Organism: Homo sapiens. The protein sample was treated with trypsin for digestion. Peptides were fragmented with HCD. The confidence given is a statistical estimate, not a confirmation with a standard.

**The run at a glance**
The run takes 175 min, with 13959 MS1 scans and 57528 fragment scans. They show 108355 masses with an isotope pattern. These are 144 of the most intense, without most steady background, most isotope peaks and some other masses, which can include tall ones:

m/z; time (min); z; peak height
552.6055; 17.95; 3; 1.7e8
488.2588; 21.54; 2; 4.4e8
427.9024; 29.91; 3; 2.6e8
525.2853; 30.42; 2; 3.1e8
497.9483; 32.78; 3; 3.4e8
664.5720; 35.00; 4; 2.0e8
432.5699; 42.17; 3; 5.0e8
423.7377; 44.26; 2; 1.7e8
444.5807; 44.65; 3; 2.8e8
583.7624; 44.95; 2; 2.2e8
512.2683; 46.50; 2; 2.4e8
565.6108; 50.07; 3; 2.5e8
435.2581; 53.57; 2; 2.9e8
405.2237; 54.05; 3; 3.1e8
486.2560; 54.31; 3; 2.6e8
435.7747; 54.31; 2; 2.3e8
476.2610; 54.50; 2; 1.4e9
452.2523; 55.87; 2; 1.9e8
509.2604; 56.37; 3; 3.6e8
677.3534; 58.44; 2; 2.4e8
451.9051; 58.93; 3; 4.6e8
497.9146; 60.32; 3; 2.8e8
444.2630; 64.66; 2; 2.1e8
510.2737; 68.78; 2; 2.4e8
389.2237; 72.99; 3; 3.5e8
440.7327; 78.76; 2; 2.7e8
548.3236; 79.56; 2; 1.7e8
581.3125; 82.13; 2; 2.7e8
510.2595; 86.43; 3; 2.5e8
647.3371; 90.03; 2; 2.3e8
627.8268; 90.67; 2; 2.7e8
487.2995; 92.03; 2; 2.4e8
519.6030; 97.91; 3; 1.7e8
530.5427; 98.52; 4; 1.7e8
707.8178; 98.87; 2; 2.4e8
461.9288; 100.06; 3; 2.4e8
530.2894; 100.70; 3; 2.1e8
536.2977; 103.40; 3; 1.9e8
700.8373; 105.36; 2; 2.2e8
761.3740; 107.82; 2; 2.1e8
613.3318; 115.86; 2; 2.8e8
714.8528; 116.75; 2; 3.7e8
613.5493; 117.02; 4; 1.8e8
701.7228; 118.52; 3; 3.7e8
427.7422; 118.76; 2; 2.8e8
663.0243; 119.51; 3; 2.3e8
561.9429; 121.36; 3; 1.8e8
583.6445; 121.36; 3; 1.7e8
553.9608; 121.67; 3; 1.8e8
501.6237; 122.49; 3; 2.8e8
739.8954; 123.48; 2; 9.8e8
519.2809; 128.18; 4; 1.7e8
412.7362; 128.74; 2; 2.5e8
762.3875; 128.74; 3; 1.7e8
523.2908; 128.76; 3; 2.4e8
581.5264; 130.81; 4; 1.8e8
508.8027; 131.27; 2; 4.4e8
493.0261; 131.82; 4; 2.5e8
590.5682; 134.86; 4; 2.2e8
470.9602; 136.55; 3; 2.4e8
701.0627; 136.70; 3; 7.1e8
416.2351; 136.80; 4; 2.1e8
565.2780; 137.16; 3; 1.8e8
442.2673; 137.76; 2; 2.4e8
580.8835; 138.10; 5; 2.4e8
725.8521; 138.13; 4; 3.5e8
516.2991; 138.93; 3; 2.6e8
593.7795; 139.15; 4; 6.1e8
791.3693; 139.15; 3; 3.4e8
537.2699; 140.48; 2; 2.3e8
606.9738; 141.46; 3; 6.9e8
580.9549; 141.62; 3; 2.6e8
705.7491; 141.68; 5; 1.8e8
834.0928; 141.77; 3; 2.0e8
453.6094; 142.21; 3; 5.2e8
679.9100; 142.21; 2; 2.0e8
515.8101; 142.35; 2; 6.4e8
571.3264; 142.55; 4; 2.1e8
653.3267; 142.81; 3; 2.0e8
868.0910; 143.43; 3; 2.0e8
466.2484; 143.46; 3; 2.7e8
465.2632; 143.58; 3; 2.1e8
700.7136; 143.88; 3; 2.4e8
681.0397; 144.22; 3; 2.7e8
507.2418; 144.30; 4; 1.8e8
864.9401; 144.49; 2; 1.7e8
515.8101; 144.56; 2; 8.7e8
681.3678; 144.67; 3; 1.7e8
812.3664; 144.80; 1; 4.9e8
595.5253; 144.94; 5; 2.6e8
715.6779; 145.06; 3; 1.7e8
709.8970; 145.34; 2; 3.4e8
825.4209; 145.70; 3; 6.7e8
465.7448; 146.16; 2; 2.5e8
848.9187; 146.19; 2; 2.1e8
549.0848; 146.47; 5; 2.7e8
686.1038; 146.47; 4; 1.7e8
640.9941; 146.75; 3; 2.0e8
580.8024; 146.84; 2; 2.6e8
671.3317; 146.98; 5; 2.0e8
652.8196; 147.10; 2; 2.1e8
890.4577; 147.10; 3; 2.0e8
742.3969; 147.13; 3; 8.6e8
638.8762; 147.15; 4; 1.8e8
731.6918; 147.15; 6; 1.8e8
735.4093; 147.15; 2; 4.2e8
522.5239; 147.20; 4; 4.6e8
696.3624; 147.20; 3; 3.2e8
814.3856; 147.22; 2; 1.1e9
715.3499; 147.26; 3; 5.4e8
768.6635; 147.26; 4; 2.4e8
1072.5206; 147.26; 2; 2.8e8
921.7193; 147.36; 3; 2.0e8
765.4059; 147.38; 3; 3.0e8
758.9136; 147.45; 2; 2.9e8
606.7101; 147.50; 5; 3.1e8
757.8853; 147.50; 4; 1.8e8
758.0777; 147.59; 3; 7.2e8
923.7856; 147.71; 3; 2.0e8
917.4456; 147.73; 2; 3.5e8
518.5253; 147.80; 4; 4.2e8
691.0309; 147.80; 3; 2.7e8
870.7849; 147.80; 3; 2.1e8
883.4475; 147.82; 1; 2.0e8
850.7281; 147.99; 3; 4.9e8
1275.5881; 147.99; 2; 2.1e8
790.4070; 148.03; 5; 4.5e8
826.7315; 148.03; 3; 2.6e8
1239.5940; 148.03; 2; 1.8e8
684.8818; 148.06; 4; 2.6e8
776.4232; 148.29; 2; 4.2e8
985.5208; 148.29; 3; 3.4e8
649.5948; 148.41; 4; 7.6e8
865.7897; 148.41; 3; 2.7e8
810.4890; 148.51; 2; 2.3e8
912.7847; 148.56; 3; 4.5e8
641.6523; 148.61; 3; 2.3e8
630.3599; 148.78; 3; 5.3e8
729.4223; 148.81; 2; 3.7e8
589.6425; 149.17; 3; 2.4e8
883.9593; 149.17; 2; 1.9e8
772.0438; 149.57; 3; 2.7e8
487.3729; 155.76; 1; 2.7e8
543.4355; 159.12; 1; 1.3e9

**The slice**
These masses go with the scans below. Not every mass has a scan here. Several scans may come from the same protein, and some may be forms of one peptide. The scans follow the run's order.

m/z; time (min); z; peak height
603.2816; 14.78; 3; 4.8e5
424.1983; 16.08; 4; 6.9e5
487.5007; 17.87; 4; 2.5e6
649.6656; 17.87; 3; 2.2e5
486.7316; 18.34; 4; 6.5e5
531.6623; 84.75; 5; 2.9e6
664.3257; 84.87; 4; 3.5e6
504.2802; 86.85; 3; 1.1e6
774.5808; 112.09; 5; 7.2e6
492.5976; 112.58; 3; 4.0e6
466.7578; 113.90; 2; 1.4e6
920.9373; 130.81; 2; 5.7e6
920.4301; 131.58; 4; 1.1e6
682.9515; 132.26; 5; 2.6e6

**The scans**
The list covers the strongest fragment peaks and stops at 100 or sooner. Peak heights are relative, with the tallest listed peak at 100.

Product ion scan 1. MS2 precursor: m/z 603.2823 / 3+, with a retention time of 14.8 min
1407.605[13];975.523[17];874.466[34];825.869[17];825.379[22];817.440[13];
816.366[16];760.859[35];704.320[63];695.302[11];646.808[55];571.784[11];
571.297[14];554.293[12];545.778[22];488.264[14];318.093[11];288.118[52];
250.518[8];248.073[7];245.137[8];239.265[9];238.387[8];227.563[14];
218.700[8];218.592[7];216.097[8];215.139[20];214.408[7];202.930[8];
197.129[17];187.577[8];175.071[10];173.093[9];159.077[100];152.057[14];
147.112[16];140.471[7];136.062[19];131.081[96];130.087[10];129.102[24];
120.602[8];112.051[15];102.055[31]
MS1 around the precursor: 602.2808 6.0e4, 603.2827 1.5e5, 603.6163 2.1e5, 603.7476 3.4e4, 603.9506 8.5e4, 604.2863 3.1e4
Fragment matches:
102.055,immonium E
129.102,y(1)-H2O
130.087,y(1)-NH3
131.081,a(2)
147.112,y(1)
159.077,b(2)
216.097,internal TGG
288.118,b(3)
318.093,internal DSD
488.264,y(10)++
545.778,y(11)++
646.808,y(13)++
704.320,y(14)++
760.859,y(15)++
816.366,y(16)-H2O++
817.440,y(8)
825.379,y(16)++
874.466,y(9)
975.523,y(10)
Proposed sequence: SAEIDSDDTGGSAAQKQK
Confidence: 99%
Source protein: Kinesin-1 heavy chain (KIF5B, P33176)

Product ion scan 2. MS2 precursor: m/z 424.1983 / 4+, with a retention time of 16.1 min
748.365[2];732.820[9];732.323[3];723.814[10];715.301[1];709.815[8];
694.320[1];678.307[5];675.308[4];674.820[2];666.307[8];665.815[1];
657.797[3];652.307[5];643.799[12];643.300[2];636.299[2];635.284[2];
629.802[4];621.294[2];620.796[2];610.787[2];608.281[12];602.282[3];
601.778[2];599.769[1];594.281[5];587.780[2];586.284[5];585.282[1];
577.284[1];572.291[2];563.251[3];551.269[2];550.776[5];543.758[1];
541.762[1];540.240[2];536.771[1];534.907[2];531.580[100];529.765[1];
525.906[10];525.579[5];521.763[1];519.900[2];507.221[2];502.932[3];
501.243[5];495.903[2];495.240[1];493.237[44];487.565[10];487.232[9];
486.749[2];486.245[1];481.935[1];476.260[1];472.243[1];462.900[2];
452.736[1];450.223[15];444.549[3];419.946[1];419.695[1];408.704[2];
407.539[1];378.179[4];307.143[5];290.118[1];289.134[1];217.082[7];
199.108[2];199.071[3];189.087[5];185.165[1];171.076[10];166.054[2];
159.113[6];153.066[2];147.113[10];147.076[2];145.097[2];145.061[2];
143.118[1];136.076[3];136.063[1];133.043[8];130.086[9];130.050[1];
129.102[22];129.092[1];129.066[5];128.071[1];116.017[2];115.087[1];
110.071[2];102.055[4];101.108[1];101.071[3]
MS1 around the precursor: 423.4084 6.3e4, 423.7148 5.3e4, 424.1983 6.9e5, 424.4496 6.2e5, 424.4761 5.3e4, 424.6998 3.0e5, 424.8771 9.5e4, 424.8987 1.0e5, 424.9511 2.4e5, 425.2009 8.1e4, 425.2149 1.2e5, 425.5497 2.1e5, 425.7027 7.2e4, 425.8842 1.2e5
Fragment matches:
101.071,immonium Q
101.108,immonium K
102.055,immonium E
129.102,y(1)-H2O
130.086,y(1)-NH3
133.043,immonium C(cam)
147.113,y(1)
189.087,a(2)
199.071,b(2)-H2O
217.082,b(2)
289.134,y(2)-H2O
290.118,y(2)-NH3
307.143,y(2)
378.179,y(3)
407.539,y(9)+++
419.695,p-H2O++++
419.946,p-NH3++++
450.223,y(10)+++
452.736,y(7)++
493.237,y(11)+++
507.221,y(4)
531.580,y(12)+++
585.282,b(9)-H2O++
594.281,b(9)++
602.282,y(9)-NH3++
635.284,y(5)
694.320,b(11)++
748.365,y(6)
Proposed sequence: TDEQRC[Carbamidomethyl]RLQEAC[Carbamidomethyl]K
Confidence: 99%
Source protein: cAMP-dependent protein kinase type II-alpha regulatory subunit (PRKAR2A, P13861)

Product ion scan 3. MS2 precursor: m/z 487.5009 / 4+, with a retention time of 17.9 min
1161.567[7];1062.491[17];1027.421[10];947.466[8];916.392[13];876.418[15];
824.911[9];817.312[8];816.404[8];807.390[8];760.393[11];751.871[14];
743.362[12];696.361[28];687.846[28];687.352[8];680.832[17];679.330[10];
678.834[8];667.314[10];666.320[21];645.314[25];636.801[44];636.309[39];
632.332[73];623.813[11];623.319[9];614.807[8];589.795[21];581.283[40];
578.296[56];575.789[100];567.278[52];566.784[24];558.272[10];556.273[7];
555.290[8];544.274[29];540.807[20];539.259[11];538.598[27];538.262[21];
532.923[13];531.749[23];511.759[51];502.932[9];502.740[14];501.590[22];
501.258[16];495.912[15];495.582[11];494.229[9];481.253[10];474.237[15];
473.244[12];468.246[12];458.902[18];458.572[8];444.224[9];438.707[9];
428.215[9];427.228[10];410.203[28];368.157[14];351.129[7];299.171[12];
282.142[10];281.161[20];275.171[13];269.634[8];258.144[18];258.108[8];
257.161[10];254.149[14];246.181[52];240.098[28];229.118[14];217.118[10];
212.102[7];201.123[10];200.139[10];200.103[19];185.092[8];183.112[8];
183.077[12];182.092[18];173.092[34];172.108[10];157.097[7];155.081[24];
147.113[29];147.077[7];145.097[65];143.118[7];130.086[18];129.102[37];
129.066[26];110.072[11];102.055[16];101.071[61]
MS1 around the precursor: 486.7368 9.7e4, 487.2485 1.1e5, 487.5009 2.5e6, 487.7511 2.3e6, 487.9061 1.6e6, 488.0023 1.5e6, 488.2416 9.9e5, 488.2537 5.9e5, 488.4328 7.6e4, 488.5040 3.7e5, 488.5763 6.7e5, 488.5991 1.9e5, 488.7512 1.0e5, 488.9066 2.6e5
Fragment matches:
101.071,a(1)
102.055,immonium E
110.072,immonium H
129.102,y(1)-H2O
130.086,y(1)-NH3
147.113,y(1)
172.108,a(2)
182.092,b(2)-H2O
183.077,b(2)-NH3
200.103,b(2)
201.123,internal VE-CO
229.118,internal VE
240.098,internal EQ-H2O
257.161,y(2)-H2O
258.108,internal EQ
258.144,y(2)-NH3
275.171,y(2)
281.161,b(3)-H2O
282.142,b(3)-NH3
299.171,b(3)
368.157,internal ETH
410.203,b(4)-H2O
428.215,b(4)
468.246,y(7)++
511.759,y(8)++
538.262,b(5)-H2O
556.273,b(5)
558.272,b(14)+++
567.278,y(9)-NH3++
575.789,y(9)++
623.813,y(10)-NH3++
632.332,y(10)++
666.320,b(6)-H2O
687.352,y(11)-H2O++
687.846,y(11)-NH3++
696.361,y(11)++
751.871,y(12)-NH3++
760.393,y(12)++
816.404,y(13)-NH3++
824.911,y(13)++
Proposed sequence: QAVEQQIQSHRETHQK
Confidence: 99%
Source protein: Kinesin-1 heavy chain (KIF5B, P33176)

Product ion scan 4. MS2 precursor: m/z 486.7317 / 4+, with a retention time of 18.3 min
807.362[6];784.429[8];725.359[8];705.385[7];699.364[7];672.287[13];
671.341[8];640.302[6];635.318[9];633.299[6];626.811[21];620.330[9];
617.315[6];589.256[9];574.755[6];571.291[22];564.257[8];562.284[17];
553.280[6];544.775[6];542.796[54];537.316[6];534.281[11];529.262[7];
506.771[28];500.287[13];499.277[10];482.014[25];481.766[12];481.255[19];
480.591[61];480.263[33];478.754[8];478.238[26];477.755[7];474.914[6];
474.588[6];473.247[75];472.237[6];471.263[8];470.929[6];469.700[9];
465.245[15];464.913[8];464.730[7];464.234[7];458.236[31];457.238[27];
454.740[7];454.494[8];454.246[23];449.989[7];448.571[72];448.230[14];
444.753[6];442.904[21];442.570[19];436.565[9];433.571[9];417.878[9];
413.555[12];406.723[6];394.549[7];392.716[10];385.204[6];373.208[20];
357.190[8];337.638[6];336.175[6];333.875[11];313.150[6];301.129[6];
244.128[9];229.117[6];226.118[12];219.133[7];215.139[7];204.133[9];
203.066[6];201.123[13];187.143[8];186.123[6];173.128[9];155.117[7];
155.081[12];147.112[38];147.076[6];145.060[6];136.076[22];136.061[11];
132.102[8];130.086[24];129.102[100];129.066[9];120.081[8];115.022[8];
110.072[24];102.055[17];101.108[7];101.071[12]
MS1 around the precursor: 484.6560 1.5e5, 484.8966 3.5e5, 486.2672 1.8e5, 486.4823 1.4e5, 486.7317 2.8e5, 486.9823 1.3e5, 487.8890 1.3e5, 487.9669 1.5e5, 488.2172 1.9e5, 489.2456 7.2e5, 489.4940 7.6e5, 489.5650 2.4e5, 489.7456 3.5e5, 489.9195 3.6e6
Fragment matches:
101.071,immonium Q
101.108,immonium K
102.055,immonium E
110.072,immonium H
129.102,y(1)-H2O
130.086,y(1)-NH3
147.112,y(1)
203.066,b(2)
313.150,b(3)-H2O
336.175,y(5)++
337.638,b(7)++
392.716,y(6)++
448.230,y(7)-H2O++
457.238,y(7)++
506.771,y(8)++
562.284,y(9)-H2O++
571.291,y(9)++
626.811,y(10)-NH3++
635.318,y(10)++
671.341,y(5)
784.429,y(6)
Proposed sequence: SN[Deamidated]KDGGNQEVEIARC[Carbamidomethyl]HK at M+1
Confidence: 75%
Alternatives: SNKDGGN[Deamidated]QEVEIARC[Carbamidomethyl]HK at M+1 - 15%
Source protein: cAMP-dependent protein kinase type II-alpha regulatory subunit (PRKAR2A, P13861)

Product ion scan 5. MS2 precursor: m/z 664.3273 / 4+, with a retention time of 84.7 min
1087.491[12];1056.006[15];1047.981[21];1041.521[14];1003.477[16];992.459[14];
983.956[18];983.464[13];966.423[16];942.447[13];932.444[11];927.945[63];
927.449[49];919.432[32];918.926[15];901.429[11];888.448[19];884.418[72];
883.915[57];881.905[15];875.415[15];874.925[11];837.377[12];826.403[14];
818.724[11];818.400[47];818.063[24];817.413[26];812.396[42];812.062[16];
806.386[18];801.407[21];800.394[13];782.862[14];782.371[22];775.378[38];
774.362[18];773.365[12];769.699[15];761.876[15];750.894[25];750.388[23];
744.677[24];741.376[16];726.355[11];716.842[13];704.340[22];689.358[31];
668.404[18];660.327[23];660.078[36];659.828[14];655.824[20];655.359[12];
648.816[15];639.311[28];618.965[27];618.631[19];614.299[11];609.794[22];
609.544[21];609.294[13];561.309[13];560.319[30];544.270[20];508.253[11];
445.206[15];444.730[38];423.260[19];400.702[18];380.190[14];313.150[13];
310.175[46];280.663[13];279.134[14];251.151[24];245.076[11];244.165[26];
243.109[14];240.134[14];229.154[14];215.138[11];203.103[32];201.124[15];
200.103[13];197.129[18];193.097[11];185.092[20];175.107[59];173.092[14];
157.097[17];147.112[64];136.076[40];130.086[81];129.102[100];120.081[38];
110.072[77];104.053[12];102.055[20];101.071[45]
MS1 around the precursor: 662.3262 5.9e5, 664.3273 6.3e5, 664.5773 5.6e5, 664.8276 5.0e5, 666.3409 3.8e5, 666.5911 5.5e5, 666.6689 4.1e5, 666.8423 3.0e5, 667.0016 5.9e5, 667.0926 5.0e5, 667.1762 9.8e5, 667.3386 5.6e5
Fragment matches:
101.071,immonium Q
102.055,immonium E
110.072,immonium H
120.081,immonium F
129.102,y(1)-H2O
130.086,y(1)-NH3
136.076,immonium Y
147.112,y(1)
175.107,a(2)
185.092,b(2)-H2O
200.103,internal AQ
203.103,b(2)
243.109,internal QN
245.076,internal ED
251.151,internal HI
280.663,y(4)++
310.175,y(2)
313.150,b(3)-H2O
380.190,internal EHI
400.702,y(6)-NH3++
423.260,y(3)
444.730,y(7)++
445.206,b(4)
508.253,b(13)+++
544.270,b(5)
560.319,y(4)
618.631,y(15)+++
618.965,y(15)+++ isotope
659.828,p-H2O++++
660.078,p-H2O++++ isotope
660.327,p-H2O++++ 2nd isotope
689.358,y(5)
704.340,y(17)+++
744.677,b(19)+++
761.876,b(13)++
775.378,y(19)+++
782.371,b(20)+++
800.394,y(6)-NH3
801.407,b(7)
817.413,y(6)
818.063,y(20)+++
818.400,y(20)+++ isotope
826.403,b(14)++
874.925,b(15)-H2O++
875.415,b(15)-NH3++
883.915,b(15)++
884.418,b(15)++ isotope
888.448,y(7)
918.926,y(15)-NH3++
919.432,b(16)++
927.449,y(15)++
927.945,y(15)++ isotope
983.464,b(17)++
1003.477,y(8)
1047.981,b(18)++
1056.006,y(17)++
Proposed sequence: TTQNVKEPGRYTFEDAQEHIYK
Confidence: 99%
Source protein: Regulator of G-protein signaling 7 (RGS7, P49802)

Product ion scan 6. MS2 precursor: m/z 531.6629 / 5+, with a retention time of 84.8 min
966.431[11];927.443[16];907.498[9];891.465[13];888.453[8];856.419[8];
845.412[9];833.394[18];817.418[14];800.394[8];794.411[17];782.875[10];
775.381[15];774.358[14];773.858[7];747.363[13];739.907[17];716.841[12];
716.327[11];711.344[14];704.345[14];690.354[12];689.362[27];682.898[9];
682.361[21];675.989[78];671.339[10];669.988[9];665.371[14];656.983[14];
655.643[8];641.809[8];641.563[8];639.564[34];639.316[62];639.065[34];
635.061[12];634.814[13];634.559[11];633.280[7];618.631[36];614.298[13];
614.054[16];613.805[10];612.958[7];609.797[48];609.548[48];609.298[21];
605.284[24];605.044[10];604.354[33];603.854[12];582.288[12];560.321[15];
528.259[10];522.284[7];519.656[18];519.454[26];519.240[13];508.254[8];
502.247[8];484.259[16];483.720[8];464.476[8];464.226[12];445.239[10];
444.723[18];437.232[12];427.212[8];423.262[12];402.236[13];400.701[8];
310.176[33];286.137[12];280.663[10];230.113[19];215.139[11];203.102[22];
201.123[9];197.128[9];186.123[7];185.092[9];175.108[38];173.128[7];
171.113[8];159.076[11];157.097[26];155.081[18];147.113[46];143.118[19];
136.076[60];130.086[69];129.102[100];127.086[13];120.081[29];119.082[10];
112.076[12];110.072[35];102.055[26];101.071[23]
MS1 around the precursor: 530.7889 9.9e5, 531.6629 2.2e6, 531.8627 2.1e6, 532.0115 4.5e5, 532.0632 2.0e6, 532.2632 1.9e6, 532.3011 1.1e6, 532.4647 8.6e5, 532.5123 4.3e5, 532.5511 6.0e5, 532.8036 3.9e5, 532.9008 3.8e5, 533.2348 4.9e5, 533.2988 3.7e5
Same neutral mass as scan 5, at another charge and at about the same time. Recurring here: that scan's y(4)++, y(5), y(6), y(7), y(15)++, y(15)+++, y(17)+++ and y(19)+++.
Fragment matches:
101.071,immonium Q
102.055,immonium E
110.072,immonium H
120.081,immonium F
129.102,y(1)-H2O
130.086,y(1)-NH3
136.076,immonium Y
147.113,y(1)
175.108,a(2)
185.092,b(2)-H2O
203.102,b(2)
280.663,y(4)++
310.176,y(2)
400.701,y(6)-NH3++
423.262,y(3)
502.247,y(8)++
508.254,b(13)+++
528.259,p-NH3^5
560.321,y(4)
618.631,y(15)+++
689.362,y(5)
704.345,y(17)+++
775.381,y(19)+++
800.394,y(6)-NH3
817.418,y(6)
888.453,y(7)
927.443,y(15)++
Proposed sequence: TTQNVKEPGRYTFEDAQEHIYK
Confidence: 99%
Source protein: Regulator of G-protein signaling 7 (RGS7, P49802)

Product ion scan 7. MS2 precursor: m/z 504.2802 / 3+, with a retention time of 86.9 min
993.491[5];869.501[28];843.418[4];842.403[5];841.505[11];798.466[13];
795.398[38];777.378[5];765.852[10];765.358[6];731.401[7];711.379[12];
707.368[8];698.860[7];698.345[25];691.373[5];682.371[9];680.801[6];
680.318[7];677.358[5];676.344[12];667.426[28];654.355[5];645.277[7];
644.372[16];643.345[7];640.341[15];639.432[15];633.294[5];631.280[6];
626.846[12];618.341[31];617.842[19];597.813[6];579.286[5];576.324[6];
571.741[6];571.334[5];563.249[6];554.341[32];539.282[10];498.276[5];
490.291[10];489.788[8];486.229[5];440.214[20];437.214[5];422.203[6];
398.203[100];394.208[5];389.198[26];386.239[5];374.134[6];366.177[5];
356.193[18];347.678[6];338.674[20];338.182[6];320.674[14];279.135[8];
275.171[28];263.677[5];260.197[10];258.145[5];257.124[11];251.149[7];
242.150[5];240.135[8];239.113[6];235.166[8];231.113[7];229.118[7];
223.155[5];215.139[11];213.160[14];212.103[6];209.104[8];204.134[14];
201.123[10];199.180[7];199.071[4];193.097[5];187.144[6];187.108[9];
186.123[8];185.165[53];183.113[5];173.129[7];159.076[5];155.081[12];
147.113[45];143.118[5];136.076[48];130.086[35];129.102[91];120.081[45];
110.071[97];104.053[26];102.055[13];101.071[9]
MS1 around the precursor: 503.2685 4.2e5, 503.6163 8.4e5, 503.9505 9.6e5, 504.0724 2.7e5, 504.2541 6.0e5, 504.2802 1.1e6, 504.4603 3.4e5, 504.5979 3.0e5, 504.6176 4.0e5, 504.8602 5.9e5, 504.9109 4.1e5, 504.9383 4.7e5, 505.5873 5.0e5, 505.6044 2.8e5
Fragment matches:
104.053,immonium M
110.071,immonium H
129.102,y(1)-H2O
130.086,y(1)-NH3
147.113,y(1)
186.123,y(2)-H2O
187.108,y(2)-NH3
204.134,y(2)
258.145,y(3)-NH3
275.171,y(3)
320.674,y(6)++
347.678,y(7)-NH3++
356.193,y(7)++
366.177,internal HID
437.214,internal AHID
554.341,b(5)
617.842,b(11)++
618.341,b(11)++ isotope
639.432,a(6)
640.341,y(6)
667.426,b(6)
711.379,y(7)
798.466,b(7)
841.505,a(8)
869.501,b(8)
Proposed sequence: IRNIGIMAHIDAGK at M+2
Confidence: 90%
Source protein: Ribosome-releasing factor 2, mitochondrial (GFM2, Q969S9)

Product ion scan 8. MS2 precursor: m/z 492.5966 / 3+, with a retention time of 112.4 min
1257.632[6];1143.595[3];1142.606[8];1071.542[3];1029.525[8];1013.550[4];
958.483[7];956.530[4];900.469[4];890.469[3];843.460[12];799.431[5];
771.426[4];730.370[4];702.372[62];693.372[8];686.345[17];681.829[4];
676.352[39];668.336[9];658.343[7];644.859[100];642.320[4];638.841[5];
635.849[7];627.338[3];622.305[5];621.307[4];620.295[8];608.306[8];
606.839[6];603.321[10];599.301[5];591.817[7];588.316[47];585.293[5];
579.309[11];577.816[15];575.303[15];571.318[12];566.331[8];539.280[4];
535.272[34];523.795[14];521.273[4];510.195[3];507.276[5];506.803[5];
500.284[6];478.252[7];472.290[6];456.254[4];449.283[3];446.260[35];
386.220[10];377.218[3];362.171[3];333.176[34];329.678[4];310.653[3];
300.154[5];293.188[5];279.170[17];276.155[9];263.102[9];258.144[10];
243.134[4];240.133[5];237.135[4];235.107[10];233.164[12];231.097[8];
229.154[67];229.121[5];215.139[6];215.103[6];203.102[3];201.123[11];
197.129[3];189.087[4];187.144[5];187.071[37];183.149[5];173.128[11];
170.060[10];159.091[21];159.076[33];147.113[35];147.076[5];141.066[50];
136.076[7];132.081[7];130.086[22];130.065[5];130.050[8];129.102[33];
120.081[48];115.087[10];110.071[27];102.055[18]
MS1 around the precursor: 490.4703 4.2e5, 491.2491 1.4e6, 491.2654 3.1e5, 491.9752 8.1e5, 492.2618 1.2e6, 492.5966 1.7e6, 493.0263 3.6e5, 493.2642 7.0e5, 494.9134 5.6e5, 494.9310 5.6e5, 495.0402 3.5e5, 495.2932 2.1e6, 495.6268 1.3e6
Fragment matches:
102.055,immonium E
129.102,y(1)-H2O
130.086,y(1)-NH3
147.113,y(1)
201.123,y(2)-NH3
237.135,b(5)++
456.254,b(5)-NH3
507.276,b(11)++
521.273,y(11)-H2O++
575.303,y(5)
702.372,a(8)
730.370,b(8)
900.469,b(10)
1013.550,b(11)
1257.632,b(13)
Proposed sequence: VSKTGAEGAVLDEAK at M+1
Confidence: 25%
Alternatives: TLVWSEKEQVEK - 20%
Source protein: Kinesin-1 heavy chain (KIF5B, P33176) (or a close relative), if the peptide is right

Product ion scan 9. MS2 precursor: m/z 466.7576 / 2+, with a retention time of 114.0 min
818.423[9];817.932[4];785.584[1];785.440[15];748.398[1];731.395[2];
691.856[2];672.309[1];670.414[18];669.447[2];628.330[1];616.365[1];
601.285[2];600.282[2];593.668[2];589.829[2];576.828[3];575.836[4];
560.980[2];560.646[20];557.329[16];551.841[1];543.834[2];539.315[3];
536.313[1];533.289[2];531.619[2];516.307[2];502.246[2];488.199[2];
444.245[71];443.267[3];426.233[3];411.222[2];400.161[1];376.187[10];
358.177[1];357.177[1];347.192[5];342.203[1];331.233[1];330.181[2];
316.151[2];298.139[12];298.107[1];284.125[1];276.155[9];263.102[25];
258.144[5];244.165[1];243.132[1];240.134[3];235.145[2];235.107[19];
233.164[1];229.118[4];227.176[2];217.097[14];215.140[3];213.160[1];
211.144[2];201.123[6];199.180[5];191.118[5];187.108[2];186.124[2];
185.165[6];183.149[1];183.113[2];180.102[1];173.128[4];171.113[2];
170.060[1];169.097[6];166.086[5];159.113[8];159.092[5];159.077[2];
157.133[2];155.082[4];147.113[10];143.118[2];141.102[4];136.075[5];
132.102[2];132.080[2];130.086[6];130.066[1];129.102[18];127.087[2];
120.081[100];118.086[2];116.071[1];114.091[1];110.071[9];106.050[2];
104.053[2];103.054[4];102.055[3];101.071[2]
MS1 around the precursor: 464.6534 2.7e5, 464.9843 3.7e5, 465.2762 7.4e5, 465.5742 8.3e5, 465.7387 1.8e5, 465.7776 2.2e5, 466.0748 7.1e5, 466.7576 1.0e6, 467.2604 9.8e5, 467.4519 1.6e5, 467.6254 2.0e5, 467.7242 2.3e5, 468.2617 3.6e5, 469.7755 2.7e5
Fragment matches:
102.055,immonium E
120.081,immonium F
129.102,y(1)-H2O
130.086,y(1)-NH3
141.102,internal PA-CO
147.113,y(1)
169.097,internal PA
183.149,internal LP-CO
199.180,internal LL-CO
201.123,internal DL-CO
211.144,internal LP
227.176,internal LL
229.118,internal DL
235.107,a(2)
258.144,y(2)-H2O
263.102,b(2)
276.155,y(2)
298.139,internal PAE
342.203,internal DLL
347.192,y(3)
358.177,b(3)-H2O
376.187,b(3)
411.222,internal LPAE
426.233,y(4)-H2O
444.245,y(4)
539.315,y(5)-H2O
557.329,y(5)
670.414,y(6)
785.440,y(7)
Proposed sequence: FDLLPAEK
Confidence: 99%
Source protein: Ribosome-releasing factor 2, mitochondrial (GFM2, Q969S9)

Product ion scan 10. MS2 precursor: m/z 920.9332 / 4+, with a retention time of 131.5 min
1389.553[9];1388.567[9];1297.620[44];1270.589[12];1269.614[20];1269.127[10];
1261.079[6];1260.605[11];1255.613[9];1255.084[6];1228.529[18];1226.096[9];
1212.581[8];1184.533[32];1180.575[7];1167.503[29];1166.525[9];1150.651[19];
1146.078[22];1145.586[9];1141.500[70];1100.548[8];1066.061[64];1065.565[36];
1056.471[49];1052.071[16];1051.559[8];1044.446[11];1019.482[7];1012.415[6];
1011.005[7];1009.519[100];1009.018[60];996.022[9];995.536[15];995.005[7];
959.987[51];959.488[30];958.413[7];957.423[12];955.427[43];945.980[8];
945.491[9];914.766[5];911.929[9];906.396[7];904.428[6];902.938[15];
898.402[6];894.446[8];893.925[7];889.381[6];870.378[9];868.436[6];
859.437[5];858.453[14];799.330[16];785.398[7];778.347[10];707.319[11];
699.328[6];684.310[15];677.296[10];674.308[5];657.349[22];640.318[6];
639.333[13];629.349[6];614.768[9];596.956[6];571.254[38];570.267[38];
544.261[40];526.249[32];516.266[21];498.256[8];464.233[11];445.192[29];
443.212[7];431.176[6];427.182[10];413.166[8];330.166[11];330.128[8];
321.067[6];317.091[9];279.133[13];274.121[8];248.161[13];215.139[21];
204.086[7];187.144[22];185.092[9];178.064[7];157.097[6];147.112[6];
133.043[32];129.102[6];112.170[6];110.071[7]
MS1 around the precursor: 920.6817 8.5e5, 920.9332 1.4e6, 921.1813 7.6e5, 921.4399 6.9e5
Fragment matches:
129.102,y(1)-H2O
133.043,immonium C(cam)
147.112,y(1)
248.161,y(2)
427.182,y(7)-NH3++
464.233,y(4)
571.254,y(10)++
614.768,y(11)++
707.319,y(6)
858.453,b(7)
870.378,y(7)
893.925,b(16)-H2O++
894.446,b(16)-NH3++
902.938,b(16)++
945.491,b(8)
957.423,y(8)
959.488,b(17)++
959.987,b(17)++ isotope
1009.018,b(18)++
1009.519,b(18)++ isotope
1044.446,y(9)
1065.565,b(19)++
1066.061,b(19)++ isotope
1141.500,y(10)
1145.586,b(20)++
1146.078,b(20)++ isotope
1228.529,y(11)
1260.605,b(22)-NH3++
1269.127,b(22)++
1269.614,b(12)-NH3
1388.567,y(12)
Proposed sequence: MTRILQDSLGGNC[Carbamidomethyl]RTTIVIC[Carbamidomethyl]C[Carbamidomethyl]SPSSYNESETK at M+3
Confidence: 99%
Source protein: Kinesin-1 heavy chain (KIF5B, P33176)

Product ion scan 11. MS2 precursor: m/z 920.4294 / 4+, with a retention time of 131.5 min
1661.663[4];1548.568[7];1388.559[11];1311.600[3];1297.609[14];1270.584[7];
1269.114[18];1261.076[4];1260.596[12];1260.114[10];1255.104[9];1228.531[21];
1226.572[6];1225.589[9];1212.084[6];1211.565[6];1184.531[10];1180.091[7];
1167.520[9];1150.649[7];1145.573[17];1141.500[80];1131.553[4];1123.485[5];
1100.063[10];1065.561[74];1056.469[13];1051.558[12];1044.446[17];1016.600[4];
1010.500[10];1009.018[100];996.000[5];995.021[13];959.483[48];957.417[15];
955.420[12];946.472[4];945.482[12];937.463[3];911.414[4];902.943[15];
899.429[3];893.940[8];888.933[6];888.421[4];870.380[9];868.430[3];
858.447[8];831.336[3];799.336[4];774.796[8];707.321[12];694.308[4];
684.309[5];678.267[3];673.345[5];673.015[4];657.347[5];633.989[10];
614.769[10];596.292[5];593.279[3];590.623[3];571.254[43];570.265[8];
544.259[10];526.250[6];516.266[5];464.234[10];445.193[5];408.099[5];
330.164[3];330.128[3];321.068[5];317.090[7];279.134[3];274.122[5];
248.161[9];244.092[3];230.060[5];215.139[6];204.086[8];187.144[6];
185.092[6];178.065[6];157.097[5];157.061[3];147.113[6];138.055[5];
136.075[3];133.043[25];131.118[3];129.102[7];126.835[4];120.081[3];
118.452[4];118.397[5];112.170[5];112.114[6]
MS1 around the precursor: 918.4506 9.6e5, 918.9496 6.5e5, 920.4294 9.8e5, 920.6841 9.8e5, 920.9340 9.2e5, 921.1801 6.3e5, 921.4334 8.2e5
Fragment matches:
129.102,y(1)-H2O
133.043,immonium C(cam)
136.075,immonium Y
147.113,y(1)
157.097,internal SP-CO
185.092,internal SP
187.144,internal TI-CO
215.139,internal TI
244.092,internal QD
248.161,y(2)
274.122,internal IC[Carbamidomethyl]
321.068,internal C[Carbamidomethyl]C[Carbamidomethyl]
408.099,internal C[Carbamidomethyl]C[Carbamidomethyl]S
464.234,y(4)
571.254,y(10)++
593.279,y(5)
614.769,y(11)++
673.015,b(18)+++
673.345,b(18)+++ isotope
678.267,internal PSSYNE
707.321,y(6)
774.796,y(13)++
831.336,y(14)++
858.447,b(7)
870.380,y(7)
893.940,b(16)-H2O++
902.943,b(16)++
945.482,b(8)
957.417,y(8)
959.483,b(17)++
1009.018,b(18)++
1044.446,y(9)
1065.561,b(19)++
1123.485,y(10)-H2O
1141.500,y(10)
1145.573,b(20)++
1225.589,b(21)++
1226.572,p+++
1228.531,y(11)
1260.596,b(22)-NH3++
1269.114,b(22)++
1388.559,y(12)
1661.663,y(14)
Proposed sequence: MTRILQDSLGGNC[Carbamidomethyl]RTTIVIC[Carbamidomethyl]C[Carbamidomethyl]SPSSYNESETK at M+1
Confidence: 99%
Source protein: Kinesin-1 heavy chain (KIF5B, P33176)

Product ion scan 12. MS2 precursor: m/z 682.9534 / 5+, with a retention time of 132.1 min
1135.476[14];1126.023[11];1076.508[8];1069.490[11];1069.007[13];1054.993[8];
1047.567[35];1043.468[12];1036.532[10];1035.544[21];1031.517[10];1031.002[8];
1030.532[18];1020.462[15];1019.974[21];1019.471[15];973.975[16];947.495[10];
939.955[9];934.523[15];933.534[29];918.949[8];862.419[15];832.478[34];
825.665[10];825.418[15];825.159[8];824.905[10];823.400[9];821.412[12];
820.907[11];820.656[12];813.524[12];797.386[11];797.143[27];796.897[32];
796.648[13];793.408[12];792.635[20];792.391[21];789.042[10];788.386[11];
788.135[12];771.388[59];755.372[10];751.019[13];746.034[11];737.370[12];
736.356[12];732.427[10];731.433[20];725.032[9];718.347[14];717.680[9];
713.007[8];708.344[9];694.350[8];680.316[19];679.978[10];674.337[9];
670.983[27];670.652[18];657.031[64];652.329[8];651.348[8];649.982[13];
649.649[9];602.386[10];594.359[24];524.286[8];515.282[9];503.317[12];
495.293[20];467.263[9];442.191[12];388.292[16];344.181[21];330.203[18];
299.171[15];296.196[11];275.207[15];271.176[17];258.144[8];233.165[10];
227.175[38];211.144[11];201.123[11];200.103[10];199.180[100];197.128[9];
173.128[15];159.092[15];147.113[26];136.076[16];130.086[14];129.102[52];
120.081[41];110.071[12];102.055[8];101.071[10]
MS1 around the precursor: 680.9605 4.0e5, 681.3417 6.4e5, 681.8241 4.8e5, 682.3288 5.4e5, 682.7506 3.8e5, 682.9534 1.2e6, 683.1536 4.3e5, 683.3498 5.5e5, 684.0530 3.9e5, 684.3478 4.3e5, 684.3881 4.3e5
Fragment matches:
101.071,immonium Q
102.055,immonium E
110.071,immonium H
120.081,immonium F
129.102,y(1)-H2O
130.086,y(1)-NH3
147.113,y(1)
159.092,immonium W
199.180,a(2)
227.175,b(2)
275.207,y(2)
388.292,y(3)
467.263,y(8)++
503.317,y(4)
515.282,y(9)-H2O++
524.286,y(9)++
602.386,y(5)
731.433,y(6)
755.372,b(19)+++
788.386,b(20)+++
825.418,b(7)-NH3
832.478,y(7)
933.534,y(8)
1030.532,y(9)-NH3
1047.567,y(9)
Proposed sequence: ILDSQERAFWDVHRPVPGC[Carbamidomethyl]VNTTEVDIKK at M+1
Confidence: 90%
Source protein: Regulator of G-protein signaling 7 (RGS7, P49802)

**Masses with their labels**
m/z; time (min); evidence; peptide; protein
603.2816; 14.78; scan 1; SAEIDSDDTGGSAAQKQK; KIF5B
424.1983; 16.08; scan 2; TDEQRC[Carbamidomethyl]RLQEAC[Carbamidomethyl]K; PRKAR2A
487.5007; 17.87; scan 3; QAVEQQIQSHRETHQK; KIF5B
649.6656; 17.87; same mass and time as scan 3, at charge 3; QAVEQQIQSHRETHQK; KIF5B
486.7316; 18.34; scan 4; SN[Deamidated]KDGGNQEVEIARC[Carbamidomethyl]HK at M+1 (uncertain); PRKAR2A
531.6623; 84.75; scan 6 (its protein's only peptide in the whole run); TTQNVKEPGRYTFEDAQEHIYK; RGS7 (rests on one peptide)
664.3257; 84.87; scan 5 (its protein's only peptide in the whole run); TTQNVKEPGRYTFEDAQEHIYK; RGS7 (rests on one peptide)
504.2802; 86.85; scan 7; IRNIGIMAHIDAGK at M+2; GFM2
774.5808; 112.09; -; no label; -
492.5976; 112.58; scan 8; VSKTGAEGAVLDEAK at M+1 (only a guess); KIF5B (or a close relative), if the peptide is right
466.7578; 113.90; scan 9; FDLLPAEK; GFM2
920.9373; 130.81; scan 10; MTRILQDSLGGNC[Carbamidomethyl]RTTIVIC[Carbamidomethyl]C[Carbamidomethyl]SPSSYNESETK at M+3; KIF5B
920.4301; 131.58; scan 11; MTRILQDSLGGNC[Carbamidomethyl]RTTIVIC[Carbamidomethyl]C[Carbamidomethyl]SPSSYNESETK at M+1; KIF5B
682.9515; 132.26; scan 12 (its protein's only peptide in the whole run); ILDSQERAFWDVHRPVPGC[Carbamidomethyl]VNTTEVDIKK at M+1; RGS7 (rests on one peptide)

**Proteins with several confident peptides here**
- Scans 1, 3, 10 and 11: 3 peptides of Kinesin-1 heavy chain (KIF5B, P33176). These scans cover residues 282-313, 699-714 and 814-831 of its 963 residues. Scan 8 may belong here too.
- Scans 2 and 4: 2 peptides of cAMP-dependent protein kinase type II-alpha regulatory subunit (PRKAR2A, P13861). These scans cover residues 123-135 and 316-332 of its 404 residues.
- Scans 5, 6 and 12: 2 peptides of Regulator of G-protein signaling 7 (RGS7, P49802). These scans cover residues 188-216 and 407-428 of its 495 residues.
- Scans 7 and 9: 2 peptides of Ribosome-releasing factor 2, mitochondrial (GFM2, Q969S9). These scans cover residues 70-83 and 303-310 of its 779 residues.